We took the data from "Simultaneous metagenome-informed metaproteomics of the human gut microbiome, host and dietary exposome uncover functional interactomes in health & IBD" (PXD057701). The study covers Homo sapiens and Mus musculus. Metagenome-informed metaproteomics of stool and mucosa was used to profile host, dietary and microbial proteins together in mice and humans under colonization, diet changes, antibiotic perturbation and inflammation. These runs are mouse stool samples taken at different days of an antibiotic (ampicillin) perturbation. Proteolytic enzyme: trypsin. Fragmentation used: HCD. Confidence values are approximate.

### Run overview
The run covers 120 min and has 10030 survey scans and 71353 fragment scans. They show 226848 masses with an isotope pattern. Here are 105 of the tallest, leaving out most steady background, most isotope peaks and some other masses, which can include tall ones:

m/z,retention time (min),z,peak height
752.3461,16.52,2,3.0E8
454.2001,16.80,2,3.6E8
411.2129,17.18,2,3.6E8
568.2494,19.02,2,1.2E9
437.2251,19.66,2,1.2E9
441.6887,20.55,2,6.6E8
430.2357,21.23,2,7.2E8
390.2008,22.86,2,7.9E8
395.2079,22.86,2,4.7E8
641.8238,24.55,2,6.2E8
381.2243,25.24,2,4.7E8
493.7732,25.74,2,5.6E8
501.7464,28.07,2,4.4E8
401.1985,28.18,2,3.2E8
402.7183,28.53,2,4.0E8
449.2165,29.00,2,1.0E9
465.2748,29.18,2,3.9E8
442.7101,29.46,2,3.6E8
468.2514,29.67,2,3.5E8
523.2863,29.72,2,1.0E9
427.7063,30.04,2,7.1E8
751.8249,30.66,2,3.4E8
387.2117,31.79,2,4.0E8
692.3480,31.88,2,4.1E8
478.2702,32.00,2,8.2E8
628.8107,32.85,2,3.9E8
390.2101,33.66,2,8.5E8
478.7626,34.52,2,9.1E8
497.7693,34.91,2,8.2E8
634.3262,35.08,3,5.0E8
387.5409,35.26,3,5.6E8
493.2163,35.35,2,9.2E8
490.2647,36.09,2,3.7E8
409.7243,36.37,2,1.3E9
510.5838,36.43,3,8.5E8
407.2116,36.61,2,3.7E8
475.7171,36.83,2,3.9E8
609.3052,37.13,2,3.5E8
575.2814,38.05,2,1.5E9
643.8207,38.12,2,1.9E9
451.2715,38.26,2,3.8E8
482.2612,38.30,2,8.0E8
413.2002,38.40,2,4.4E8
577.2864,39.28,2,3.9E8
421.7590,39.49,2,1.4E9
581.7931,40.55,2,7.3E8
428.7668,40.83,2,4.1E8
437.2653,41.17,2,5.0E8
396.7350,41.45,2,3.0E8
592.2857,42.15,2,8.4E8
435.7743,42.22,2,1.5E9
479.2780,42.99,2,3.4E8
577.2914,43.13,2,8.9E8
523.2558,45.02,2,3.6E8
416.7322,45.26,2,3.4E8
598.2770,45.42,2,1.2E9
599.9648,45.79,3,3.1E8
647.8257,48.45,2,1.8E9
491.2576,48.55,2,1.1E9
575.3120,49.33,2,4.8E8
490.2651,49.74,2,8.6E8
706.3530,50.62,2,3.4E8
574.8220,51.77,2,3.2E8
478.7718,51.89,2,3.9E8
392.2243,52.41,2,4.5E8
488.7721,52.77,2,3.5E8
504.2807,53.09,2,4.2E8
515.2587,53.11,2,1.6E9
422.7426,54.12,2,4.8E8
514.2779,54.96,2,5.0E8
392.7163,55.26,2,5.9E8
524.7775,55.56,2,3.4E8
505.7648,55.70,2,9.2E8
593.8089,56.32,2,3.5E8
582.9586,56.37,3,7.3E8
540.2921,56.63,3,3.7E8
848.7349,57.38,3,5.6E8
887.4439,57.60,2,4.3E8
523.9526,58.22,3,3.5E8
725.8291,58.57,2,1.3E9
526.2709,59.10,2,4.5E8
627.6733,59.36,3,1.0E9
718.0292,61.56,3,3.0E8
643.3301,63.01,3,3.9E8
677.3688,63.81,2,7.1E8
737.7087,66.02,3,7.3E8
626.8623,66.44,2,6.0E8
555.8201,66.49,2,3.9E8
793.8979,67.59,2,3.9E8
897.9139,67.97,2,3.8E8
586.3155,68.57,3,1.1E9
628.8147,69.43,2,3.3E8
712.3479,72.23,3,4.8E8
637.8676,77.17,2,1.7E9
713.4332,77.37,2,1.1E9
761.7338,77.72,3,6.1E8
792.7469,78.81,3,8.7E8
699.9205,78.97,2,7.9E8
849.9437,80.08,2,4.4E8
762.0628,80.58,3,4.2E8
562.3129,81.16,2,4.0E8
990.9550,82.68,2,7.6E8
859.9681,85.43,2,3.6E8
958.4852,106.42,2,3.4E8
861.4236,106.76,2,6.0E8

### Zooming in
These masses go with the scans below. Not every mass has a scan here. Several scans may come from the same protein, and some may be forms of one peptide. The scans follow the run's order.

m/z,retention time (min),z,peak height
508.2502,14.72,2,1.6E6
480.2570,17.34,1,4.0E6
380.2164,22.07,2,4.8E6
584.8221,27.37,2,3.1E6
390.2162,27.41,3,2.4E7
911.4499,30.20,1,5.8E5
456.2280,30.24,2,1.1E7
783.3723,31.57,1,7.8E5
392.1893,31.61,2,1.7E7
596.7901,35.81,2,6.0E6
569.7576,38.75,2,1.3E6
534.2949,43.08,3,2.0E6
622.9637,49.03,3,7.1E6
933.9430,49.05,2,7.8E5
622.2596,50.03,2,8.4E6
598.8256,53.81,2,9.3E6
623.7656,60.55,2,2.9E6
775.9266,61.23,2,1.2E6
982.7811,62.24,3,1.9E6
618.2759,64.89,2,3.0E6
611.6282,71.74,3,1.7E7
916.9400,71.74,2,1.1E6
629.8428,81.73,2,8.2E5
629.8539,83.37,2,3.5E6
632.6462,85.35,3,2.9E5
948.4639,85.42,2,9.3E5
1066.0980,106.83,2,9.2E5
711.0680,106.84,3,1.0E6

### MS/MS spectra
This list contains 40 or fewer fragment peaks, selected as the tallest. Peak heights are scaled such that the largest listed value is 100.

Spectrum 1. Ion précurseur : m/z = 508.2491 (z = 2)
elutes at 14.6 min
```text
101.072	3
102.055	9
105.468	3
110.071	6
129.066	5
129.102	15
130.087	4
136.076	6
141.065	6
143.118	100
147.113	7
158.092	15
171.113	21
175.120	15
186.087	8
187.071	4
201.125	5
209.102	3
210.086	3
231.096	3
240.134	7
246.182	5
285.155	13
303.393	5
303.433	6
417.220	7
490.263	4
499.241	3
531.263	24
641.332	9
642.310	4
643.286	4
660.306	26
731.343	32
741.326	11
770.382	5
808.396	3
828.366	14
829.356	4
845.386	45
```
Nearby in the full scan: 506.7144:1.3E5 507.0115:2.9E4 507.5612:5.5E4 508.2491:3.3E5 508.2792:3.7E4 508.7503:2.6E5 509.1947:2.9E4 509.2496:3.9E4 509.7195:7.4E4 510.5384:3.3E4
Proposed sequence: no peptide assigned

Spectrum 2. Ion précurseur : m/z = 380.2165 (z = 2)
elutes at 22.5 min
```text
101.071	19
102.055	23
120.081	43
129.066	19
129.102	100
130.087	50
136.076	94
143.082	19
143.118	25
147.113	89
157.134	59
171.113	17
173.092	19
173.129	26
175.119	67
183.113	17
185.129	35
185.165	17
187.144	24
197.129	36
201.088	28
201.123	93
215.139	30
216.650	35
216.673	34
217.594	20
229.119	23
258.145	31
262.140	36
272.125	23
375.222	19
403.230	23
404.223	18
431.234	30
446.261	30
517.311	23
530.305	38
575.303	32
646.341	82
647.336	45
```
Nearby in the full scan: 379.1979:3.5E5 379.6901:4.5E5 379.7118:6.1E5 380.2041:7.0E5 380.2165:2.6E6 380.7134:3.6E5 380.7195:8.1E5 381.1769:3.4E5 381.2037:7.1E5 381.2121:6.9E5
Proposed sequence: IAQ(deam)AVEK
How sure: fairly high
Fragment ions: 147.113 is y1; 375.222 is y3; 446.261 is y4; 575.303 is y5; 646.341 is y6; 185.129 is b2; 129.102 is y1-H2O; 130.087 is y1-NH3; 258.145 is y2-H2O; 157.134 is a2; 272.125 is int. AQ(deam)A; 102.055 is Imm-E

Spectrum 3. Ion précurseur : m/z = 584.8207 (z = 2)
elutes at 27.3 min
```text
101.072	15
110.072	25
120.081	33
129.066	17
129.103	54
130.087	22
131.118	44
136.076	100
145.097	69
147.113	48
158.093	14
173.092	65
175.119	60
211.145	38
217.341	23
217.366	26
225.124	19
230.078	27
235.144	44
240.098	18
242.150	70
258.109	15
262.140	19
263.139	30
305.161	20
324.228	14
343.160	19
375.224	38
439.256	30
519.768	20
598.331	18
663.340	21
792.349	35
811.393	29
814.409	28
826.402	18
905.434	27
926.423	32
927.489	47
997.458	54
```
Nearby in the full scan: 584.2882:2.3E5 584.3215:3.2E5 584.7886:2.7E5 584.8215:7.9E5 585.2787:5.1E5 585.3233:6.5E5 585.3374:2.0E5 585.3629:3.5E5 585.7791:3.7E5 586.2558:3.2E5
Proposed sequence: IQLTDHTNVK
How sure: fairly high
Fragment ions: 147.113 is y1; 598.331 is y5; 814.409 is y7; 927.489 is y8; 242.150 is b2; 129.103 is y1-H2O; 130.087 is y1-NH3; 519.768 is y9-NH3^2; 225.124 is b2-NH3; 439.256 is b4-NH3; 101.072 is Imm-Q; 110.072 is Imm-H

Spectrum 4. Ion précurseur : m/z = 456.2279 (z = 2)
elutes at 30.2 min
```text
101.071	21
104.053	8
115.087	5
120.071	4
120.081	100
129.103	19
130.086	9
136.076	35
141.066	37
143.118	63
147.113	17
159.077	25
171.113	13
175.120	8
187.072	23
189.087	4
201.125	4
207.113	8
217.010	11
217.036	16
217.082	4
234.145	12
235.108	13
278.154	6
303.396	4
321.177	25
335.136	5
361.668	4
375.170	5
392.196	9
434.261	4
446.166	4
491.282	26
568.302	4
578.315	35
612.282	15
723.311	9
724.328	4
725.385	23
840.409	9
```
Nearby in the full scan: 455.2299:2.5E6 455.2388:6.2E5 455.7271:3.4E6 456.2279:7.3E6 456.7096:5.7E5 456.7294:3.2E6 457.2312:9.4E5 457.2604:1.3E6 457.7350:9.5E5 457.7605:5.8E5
Proposed sequence: ADFSGISSK
How sure: high
Fragment ions: 147.113 is y1; 234.145 is y2; 321.177 is y3; 434.261 is y4; 491.282 is y5; 578.315 is y6; 725.385 is y7; 840.409 is y8; 187.072 is b2; 129.103 is y1-H2O; 130.086 is y1-NH3; 159.077 is a2; 143.118 is int. GI-CO; 171.113 is int. GI; 201.125 is int. IS; 207.113 is int. FS-CO; 235.108 is int. FS; 120.081 is Imm-F

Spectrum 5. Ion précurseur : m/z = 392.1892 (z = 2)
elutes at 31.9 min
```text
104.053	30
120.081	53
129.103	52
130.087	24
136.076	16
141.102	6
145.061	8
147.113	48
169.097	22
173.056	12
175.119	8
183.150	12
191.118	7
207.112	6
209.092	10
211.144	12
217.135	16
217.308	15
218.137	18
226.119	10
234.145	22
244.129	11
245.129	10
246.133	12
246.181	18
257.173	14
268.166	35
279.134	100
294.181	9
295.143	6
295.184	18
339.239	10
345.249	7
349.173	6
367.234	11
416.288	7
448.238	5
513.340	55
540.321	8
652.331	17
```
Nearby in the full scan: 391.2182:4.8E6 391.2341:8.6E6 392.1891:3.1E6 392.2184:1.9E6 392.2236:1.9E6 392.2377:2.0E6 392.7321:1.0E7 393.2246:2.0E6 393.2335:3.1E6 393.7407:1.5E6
Proposed sequence: MGFVDSK
How sure: fairly high
Fragment ions: 147.113 is y1; 234.145 is y2; 349.173 is y3; 448.238 is y4; 652.331 is y6; 129.103 is y1-H2O; 130.087 is y1-NH3; 104.053 is Imm-M; 120.081 is Imm-F

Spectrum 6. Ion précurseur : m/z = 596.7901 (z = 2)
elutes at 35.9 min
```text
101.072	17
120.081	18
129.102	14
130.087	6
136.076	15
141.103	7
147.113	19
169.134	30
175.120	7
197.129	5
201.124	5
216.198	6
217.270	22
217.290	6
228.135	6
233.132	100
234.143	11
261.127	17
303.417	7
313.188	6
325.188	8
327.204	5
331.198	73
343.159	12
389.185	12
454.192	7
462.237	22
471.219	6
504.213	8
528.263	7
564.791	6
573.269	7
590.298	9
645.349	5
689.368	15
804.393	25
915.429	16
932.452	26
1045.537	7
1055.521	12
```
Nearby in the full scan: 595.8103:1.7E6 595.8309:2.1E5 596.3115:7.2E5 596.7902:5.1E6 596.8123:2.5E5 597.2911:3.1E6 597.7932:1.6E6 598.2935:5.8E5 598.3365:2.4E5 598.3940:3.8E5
Proposed sequence: M(ox)LQDVQMPSK
How sure: high
Fragment ions: 147.113 is y1; 234.143 is y2; 331.198 is y3; 462.237 is y4; 590.298 is y5; 689.368 is y6; 804.393 is y7; 932.452 is y8; 1045.537 is y9; 261.127 is b2; 389.185 is b3; 504.213 is b4; 129.102 is y1-H2O; 130.087 is y1-NH3; 313.188 is y3-H2O; 573.269 is y5-NH3; 915.429 is y8-NH3; 197.129 is b2-CH4SO; 325.188 is b3-CH4SO; 233.132 is a2; 564.791 is precursor-CH4SO^2; 228.135 is int. VQ; 343.159 is int. QDV; 471.219 is int. QDVQ; 101.072 is Imm-Q

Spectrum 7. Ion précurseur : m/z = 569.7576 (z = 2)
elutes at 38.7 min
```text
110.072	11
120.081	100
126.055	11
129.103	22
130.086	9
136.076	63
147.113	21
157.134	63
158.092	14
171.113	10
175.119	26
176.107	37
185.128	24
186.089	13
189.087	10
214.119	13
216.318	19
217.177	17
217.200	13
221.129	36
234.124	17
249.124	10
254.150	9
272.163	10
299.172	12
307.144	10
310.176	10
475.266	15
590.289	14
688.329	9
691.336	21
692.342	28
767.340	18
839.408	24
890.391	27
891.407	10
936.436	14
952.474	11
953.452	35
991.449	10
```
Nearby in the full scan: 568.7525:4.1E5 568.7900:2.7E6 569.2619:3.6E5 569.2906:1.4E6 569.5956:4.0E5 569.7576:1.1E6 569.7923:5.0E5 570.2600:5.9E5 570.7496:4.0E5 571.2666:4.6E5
Proposed sequence: FTSDGSSFYK
How sure: fairly high
Fragment ions: 147.113 is y1; 310.176 is y2; 688.329 is y6; 890.391 is y8; 249.124 is b2; 129.103 is y1-H2O; 130.086 is y1-NH3; 221.129 is a2; 120.081 is Imm-F; 136.076 is Imm-Y

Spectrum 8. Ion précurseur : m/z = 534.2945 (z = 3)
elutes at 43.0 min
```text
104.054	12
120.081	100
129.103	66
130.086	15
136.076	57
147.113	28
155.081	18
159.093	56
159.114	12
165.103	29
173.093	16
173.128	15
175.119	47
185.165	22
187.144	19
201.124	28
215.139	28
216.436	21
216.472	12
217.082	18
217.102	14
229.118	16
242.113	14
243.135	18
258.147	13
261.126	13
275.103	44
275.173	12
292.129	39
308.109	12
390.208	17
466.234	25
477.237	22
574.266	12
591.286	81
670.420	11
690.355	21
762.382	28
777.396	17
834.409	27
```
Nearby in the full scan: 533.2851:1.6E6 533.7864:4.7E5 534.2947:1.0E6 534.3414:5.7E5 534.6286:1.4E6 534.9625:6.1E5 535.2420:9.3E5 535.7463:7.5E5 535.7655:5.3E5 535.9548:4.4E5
Proposed sequence: IKDLLSPGSVNSNTR
How sure: high
Fragment ions: 175.119 is y1; 390.208 is y3; 477.237 is y4; 591.286 is y5; 690.355 is y6; 777.396 is y7; 834.409 is y8; 466.234 is y9^2; 670.420 is b6; 574.266 is y5-NH3; 242.113 is int. SPG

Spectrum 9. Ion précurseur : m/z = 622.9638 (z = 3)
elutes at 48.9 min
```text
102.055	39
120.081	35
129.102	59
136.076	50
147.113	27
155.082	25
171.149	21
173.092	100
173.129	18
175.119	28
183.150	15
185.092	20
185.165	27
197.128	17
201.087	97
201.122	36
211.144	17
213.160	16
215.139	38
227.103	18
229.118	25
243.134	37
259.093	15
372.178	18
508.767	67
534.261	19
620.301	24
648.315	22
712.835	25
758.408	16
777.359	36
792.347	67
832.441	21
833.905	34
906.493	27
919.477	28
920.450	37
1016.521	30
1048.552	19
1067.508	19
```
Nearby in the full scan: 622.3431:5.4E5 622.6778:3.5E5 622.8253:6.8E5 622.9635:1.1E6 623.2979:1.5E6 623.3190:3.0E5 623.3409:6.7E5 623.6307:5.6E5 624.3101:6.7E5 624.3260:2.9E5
Proposed sequence: AEIEELDFKGDTEQSR
How sure: high
Fragment ions: 175.119 is y1; 620.301 is y5; 792.347 is y7; 920.450 is y8; 1067.508 is y9; 534.261 is y9^2; 648.315 is y11^2; 712.835 is y12^2; 777.359 is y13^2; 833.905 is y14^2; 201.087 is b2; 173.092 is a2; 201.122 is int. LD-CO; 215.139 is int. EI-CO; 229.118 is int. LD; 243.134 is int. EI; 259.093 is int. EE; 372.178 is int. EIE; 102.055 is Imm-E; 120.081 is Imm-F

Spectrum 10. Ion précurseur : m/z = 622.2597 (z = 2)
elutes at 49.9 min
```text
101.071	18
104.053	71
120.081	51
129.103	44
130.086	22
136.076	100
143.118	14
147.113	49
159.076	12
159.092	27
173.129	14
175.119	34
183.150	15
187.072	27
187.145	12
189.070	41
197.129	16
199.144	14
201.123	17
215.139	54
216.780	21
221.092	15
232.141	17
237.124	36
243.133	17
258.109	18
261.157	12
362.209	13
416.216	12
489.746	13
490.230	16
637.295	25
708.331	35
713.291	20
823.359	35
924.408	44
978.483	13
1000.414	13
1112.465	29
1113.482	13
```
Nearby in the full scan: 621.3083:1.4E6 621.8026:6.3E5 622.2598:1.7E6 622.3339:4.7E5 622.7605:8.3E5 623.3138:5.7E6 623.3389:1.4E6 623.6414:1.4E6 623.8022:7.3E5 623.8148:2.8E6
Proposed sequence: MGMTDAFEEGR
How sure: high
Fragment ions: 175.119 is y1; 232.141 is y2; 490.230 is y4; 637.295 is y5; 708.331 is y6; 823.359 is y7; 924.408 is y8; 1112.465 is y10; 189.070 is b2; 104.053 is Imm-M; 120.081 is Imm-F

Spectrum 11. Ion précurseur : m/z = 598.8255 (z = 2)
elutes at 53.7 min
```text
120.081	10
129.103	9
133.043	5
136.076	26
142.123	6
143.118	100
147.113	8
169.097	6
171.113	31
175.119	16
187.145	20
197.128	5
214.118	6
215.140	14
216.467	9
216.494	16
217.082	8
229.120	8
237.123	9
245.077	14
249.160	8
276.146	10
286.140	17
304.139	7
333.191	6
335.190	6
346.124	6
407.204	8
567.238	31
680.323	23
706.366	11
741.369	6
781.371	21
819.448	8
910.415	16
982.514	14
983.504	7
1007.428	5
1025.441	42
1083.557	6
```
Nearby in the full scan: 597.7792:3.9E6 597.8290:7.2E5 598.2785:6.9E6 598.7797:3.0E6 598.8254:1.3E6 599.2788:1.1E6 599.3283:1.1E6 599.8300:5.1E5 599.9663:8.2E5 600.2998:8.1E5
Proposed sequence: ITYIEEISTK
How sure: high
Fragment ions: 147.113 is y1; 335.190 is y3; 706.366 is y6; 819.448 is y7; 982.514 is y8; 1083.557 is y9; 215.140 is b2; 129.103 is y1-H2O; 197.128 is b2-H2O; 187.145 is a2; 136.076 is Imm-Y

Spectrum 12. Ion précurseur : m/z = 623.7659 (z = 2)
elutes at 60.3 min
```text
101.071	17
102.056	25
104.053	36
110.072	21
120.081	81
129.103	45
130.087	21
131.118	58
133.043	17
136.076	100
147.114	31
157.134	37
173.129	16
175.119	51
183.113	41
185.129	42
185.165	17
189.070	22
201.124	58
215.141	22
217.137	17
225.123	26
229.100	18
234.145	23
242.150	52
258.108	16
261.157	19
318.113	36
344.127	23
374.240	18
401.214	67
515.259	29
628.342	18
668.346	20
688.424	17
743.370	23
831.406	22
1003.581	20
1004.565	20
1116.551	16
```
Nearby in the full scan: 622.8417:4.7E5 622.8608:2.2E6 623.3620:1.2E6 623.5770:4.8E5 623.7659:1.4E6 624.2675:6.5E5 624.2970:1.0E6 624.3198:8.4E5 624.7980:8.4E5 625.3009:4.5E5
Proposed sequence: C(pyrocam)LSC(cam)DLNPER
How sure: medium
Fragment ions: 175.119 is y1; 401.214 is y3; 515.259 is y4; 628.342 is y5; 743.370 is y6; 344.127 is b3; 229.100 is a2; 102.056 is Imm-E; 133.043 is Imm-C(cam)

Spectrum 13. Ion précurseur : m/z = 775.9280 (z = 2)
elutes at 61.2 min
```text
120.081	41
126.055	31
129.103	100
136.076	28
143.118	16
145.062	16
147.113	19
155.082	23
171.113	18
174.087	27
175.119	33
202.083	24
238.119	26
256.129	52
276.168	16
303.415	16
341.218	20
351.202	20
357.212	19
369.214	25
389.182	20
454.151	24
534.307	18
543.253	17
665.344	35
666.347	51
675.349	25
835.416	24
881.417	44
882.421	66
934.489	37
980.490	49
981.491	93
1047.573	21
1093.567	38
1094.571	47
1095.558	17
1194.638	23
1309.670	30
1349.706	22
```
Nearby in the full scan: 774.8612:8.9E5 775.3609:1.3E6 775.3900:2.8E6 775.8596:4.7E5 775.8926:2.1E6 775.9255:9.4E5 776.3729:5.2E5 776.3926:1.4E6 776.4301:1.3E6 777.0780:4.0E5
Proposed sequence: KLDFIVLN(hexnac)ETR
How sure: fairly high
Fragment ions: 175.119 is y1; 276.168 is y2; 835.416 is y5; 934.489 is y6; 1047.573 is y7; 1194.638 is y8; 1309.670 is y9; 357.212 is b3; 120.081 is Imm-F

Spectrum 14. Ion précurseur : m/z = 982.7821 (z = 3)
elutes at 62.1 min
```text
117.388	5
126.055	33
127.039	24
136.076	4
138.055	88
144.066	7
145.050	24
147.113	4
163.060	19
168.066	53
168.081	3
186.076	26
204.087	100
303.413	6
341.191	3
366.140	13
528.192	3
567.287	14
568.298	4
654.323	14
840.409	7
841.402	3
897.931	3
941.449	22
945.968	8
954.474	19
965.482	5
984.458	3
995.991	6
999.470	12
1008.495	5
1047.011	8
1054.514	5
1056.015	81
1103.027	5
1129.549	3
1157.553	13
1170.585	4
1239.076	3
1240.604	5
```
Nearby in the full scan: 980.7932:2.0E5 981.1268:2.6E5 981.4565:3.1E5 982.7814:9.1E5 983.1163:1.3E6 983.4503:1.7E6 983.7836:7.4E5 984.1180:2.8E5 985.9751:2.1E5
Proposed sequence: IPNNTQWITWSPEGHK with an N-glycan of about 1038 Da, composition not settled
How sure: fairly high
Fragment ions: 147.113 is y1; 341.191 is y3; 567.287 is y5; 654.323 is y6; 840.409 is y7; 941.449 is y8; 1054.514 is y9; 1240.604 is y10; 897.931 is y15^2; 138.055 is ox HexNAc fragment; 144.066 is ox HexNAc fragment; 168.066 is ox HexNAc-2H2O; 186.076 is ox HexNAc-H2O; 204.087 is ox HexNAc; 366.140 is ox HexHexNAc; 528.192 is ox Hex2HexNAc; 954.474 is Y0^2; 1056.015 is Y1^2; 1157.553 is Y2^2

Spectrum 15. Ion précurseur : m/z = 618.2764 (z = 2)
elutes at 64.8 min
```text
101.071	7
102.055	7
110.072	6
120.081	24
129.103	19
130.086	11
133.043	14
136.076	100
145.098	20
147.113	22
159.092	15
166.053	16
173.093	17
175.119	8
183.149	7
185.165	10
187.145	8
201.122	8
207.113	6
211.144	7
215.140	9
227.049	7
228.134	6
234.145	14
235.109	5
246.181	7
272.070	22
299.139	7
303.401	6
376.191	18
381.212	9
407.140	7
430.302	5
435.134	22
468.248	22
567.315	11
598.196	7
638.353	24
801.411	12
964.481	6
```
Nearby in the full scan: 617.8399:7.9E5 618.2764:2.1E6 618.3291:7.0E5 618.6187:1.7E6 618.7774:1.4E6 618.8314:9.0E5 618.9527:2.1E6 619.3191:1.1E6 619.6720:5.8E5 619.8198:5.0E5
Proposed sequence: C(cam)Q(-nh3)YYAVSFSK
How sure: fairly high
Fragment ions: 147.113 is y1; 234.145 is y2; 381.212 is y3; 468.248 is y4; 567.315 is y5; 638.353 is y6; 801.411 is y7; 964.481 is y8; 272.070 is b2; 435.134 is b3; 598.196 is b4; 129.103 is y1-H2O; 130.086 is y1-NH3; 133.043 is a1; 407.140 is a3; 207.113 is int. YA-CO; 235.109 is int. YA; 120.081 is Imm-F; 136.076 is Imm-Y

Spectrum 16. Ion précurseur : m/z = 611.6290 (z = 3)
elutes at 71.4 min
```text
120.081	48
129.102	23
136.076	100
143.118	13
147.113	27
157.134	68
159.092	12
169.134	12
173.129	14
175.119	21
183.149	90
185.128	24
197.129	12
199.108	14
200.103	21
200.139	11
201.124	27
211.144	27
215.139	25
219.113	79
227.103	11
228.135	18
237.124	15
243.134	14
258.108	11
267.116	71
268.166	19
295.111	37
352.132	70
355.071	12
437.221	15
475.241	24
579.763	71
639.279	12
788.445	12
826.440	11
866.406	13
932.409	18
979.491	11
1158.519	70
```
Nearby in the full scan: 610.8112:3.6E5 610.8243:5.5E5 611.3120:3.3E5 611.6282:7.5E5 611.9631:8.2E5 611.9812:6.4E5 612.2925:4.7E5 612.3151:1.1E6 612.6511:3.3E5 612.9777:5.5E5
Proposed sequence: YMGLPIPEDNLDHYR
How sure: fairly high
Fragment ions: 175.119 is y1; 475.241 is y3; 1158.519 is y9; 579.763 is y9^2; 295.111 is b2; 352.132 is b3; 267.116 is a2; 183.149 is int. LP-CO; 199.108 is int. PE-CO; 200.139 is int. NL-CO; 211.144 is int. LP; 227.103 is int. PE; 228.135 is int. NL; 268.166 is int. GLP; 136.076 is Imm-Y

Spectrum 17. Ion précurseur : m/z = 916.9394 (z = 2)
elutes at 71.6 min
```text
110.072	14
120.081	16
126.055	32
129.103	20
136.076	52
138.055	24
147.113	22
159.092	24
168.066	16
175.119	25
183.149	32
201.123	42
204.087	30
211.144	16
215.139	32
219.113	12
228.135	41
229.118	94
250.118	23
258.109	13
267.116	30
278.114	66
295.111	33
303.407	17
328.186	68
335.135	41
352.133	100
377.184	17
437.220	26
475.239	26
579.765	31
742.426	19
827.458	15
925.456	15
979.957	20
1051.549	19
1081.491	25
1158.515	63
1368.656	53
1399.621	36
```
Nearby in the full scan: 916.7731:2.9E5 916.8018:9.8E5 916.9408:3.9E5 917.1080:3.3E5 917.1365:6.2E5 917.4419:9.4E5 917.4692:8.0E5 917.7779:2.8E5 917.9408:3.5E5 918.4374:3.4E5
Same neutral mass as scan 16, at another charge and at about the same time. The peaks in common include scan 16's b2, b3, y1, y3, y9 and y9^2.
Proposed sequence: YMGLPIPEDNLDHYR
How sure: fairly high
Fragment ions: 175.119 is y1; 475.239 is y3; 1158.515 is y9; 579.765 is y9^2; 1368.656 is y11; 295.111 is b2; 352.133 is b3; 267.116 is a2; 110.072 is Imm-H; 136.076 is Imm-Y

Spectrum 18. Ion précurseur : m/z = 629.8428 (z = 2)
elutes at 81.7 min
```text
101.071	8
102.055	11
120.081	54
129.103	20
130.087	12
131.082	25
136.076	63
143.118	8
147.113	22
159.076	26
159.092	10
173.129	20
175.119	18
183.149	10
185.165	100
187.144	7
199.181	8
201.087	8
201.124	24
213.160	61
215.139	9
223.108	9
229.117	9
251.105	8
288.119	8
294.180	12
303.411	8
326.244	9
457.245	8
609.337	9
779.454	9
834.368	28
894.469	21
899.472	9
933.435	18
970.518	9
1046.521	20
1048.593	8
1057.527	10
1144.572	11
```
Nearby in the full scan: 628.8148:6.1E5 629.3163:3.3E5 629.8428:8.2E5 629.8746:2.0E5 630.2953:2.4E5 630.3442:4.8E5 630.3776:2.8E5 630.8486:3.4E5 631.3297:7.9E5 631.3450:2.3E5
Proposed sequence: LVLVN(deam)DFYFK
How sure: fairly high
Fragment ions: 147.113 is y1; 294.180 is y2; 457.245 is y3; 834.368 is y6; 933.435 is y7; 1046.521 is y8; 213.160 is b2; 326.244 is b3; 129.103 is y1-H2O; 130.087 is y1-NH3; 185.165 is a2; 120.081 is Imm-F; 136.076 is Imm-Y

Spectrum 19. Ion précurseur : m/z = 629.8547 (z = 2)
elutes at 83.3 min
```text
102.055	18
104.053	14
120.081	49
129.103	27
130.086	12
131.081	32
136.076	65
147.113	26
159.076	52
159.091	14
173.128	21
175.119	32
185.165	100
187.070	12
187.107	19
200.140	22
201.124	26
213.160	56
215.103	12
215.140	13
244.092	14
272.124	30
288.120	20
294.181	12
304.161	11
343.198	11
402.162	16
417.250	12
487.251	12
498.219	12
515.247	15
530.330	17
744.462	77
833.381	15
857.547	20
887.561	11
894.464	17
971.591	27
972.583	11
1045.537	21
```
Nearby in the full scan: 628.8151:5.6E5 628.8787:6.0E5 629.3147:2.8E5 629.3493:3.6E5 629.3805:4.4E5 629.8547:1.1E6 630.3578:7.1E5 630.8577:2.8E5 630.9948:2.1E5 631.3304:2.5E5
Proposed sequence: LVLVNDFYFK picked at isotope +1
How sure: low
Fragment ions: 147.113 is y1; 294.181 is y2; 833.381 is y6; 1045.537 is y8; 213.160 is b2; 129.103 is y1-H2O; 130.086 is y1-NH3; 185.165 is a2; 120.081 is Imm-F; 136.076 is Imm-Y

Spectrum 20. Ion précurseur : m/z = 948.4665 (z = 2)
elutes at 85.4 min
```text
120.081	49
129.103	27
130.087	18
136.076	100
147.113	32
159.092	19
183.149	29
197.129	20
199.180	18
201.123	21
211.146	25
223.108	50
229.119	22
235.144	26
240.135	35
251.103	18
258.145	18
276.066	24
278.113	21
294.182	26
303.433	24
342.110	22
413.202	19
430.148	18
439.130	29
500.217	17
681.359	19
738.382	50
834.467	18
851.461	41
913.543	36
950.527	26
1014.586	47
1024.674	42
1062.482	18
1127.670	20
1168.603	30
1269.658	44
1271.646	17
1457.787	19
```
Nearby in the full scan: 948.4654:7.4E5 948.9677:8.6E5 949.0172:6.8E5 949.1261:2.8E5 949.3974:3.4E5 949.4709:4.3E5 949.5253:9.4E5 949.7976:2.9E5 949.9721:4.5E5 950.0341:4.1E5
Proposed sequence: SYGGYVTSMVLGSGSGVFK
How sure: high
Fragment ions: 147.113 is y1; 294.182 is y2; 681.359 is y7; 738.382 is y8; 851.461 is y9; 950.527 is y10; 1168.603 is y12; 1269.658 is y13; 251.103 is b2; 129.103 is y1-H2O; 130.087 is y1-NH3; 223.108 is a2; 201.123 is int. VT; 240.135 is int. LGS-H2O; 258.145 is int. LGS; 278.113 is int. YGG; 120.081 is Imm-F; 136.076 is Imm-Y

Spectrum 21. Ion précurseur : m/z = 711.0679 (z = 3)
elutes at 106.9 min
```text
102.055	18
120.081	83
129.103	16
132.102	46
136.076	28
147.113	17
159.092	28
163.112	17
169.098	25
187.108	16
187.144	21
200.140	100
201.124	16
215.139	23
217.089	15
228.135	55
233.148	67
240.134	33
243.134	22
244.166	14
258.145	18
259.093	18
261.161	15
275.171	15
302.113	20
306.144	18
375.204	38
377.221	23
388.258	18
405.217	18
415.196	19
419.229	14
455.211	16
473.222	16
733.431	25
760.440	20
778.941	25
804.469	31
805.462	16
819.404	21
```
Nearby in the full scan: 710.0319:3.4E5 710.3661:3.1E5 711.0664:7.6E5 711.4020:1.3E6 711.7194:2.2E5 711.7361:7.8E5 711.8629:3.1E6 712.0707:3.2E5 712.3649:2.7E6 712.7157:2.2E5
Proposed sequence: NIFLSPPSIASSLAMTLLGAK
How sure: fairly high
Fragment ions: 147.113 is y1; 275.171 is y3; 388.258 is y4; 733.431 is y7; 804.469 is y8; 778.941 is y16^2; 228.135 is b2; 375.204 is b3; 129.103 is y1-H2O; 201.124 is y2-NH3; 258.145 is y3-NH3; 200.140 is a2; 187.144 is int. TL-CO; 215.139 is int. TL; 261.161 is int. IF; 120.081 is Imm-F

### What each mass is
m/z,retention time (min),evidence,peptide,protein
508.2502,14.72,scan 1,not assigned,-
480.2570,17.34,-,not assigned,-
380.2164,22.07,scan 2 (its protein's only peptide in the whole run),IAQ(deam)AVEK,Eno3 (rests on one peptide)
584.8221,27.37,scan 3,IQLTDHTNVK,Dpp4
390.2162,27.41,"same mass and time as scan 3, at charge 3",IQLTDHTNVK,Dpp4
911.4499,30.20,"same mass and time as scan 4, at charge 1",ADFSGISSK,Serpinb6d
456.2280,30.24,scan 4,ADFSGISSK,Serpinb6d
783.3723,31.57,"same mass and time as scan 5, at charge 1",MGFVDSK,Dpp4
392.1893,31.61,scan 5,MGFVDSK,Dpp4
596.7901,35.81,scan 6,M(ox)LQDVQMPSK,Dpp4
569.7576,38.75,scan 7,FTSDGSSFYK,Dpp4
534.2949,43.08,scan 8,IKDLLSPGSVNSNTR,Serpinb6d
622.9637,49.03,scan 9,AEIEELDFKGDTEQSR,Serpinb6d
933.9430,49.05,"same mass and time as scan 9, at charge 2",AEIEELDFKGDTEQSR,Serpinb6d
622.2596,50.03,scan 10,MGMTDAFEEGR,Serpinb6d
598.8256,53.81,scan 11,ITYIEEISTK,Serpinb6d
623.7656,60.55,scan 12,C(pyrocam)LSC(cam)DLNPER (uncertain),"Dpp4, if the peptide is right"
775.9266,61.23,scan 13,KLDFIVLN(hexnac)ETR,Dpp4
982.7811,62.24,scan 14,"IPNNTQWITWSPEGHK, glycosylated (about 1038 Da of glycan, composition uncertain)",Dpp4
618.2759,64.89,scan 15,C(cam)Q(-nh3)YYAVSFSK,Dpp4
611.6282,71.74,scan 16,YMGLPIPEDNLDHYR,Dpp4
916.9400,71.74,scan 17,YMGLPIPEDNLDHYR,Dpp4
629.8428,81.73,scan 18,LVLVN(deam)DFYFK,Serpinb6d
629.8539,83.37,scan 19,LVLVNDFYFK picked at isotope +1 (uncertain),"Serpinb6d, if the peptide is right"
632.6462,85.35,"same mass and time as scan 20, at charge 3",SYGGYVTSMVLGSGSGVFK,Dpp4
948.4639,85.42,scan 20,SYGGYVTSMVLGSGSGVFK,Dpp4
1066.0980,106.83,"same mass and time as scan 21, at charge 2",NIFLSPPSIASSLAMTLLGAK,Serpinb6d
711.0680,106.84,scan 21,NIFLSPPSIASSLAMTLLGAK,Serpinb6d

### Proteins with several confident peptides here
- Scans 3, 5, 6, 7, 13, 14, 15, 16, 17 and 20: 9 peptides of Dipeptidyl peptidase 4 (Dpp4, P28843, Mus musculus). These scans cover residues 142-157, 358-367, 428-437, 448-457, 497-517, 610-616, 624-642 and 664-678 of its 760 residues. Scan 12 may belong here too.
- Scans 4, 8, 9, 10, 11, 18 and 21: 7 peptides of OTTMUSG00000000712 protein (Serpinb6d, Q3UWK8, Mus musculus). These scans cover residues 26-46, 118-133, 148-172, 210-219 and 291-310 of its 375 residues. Scan 19 may belong here too.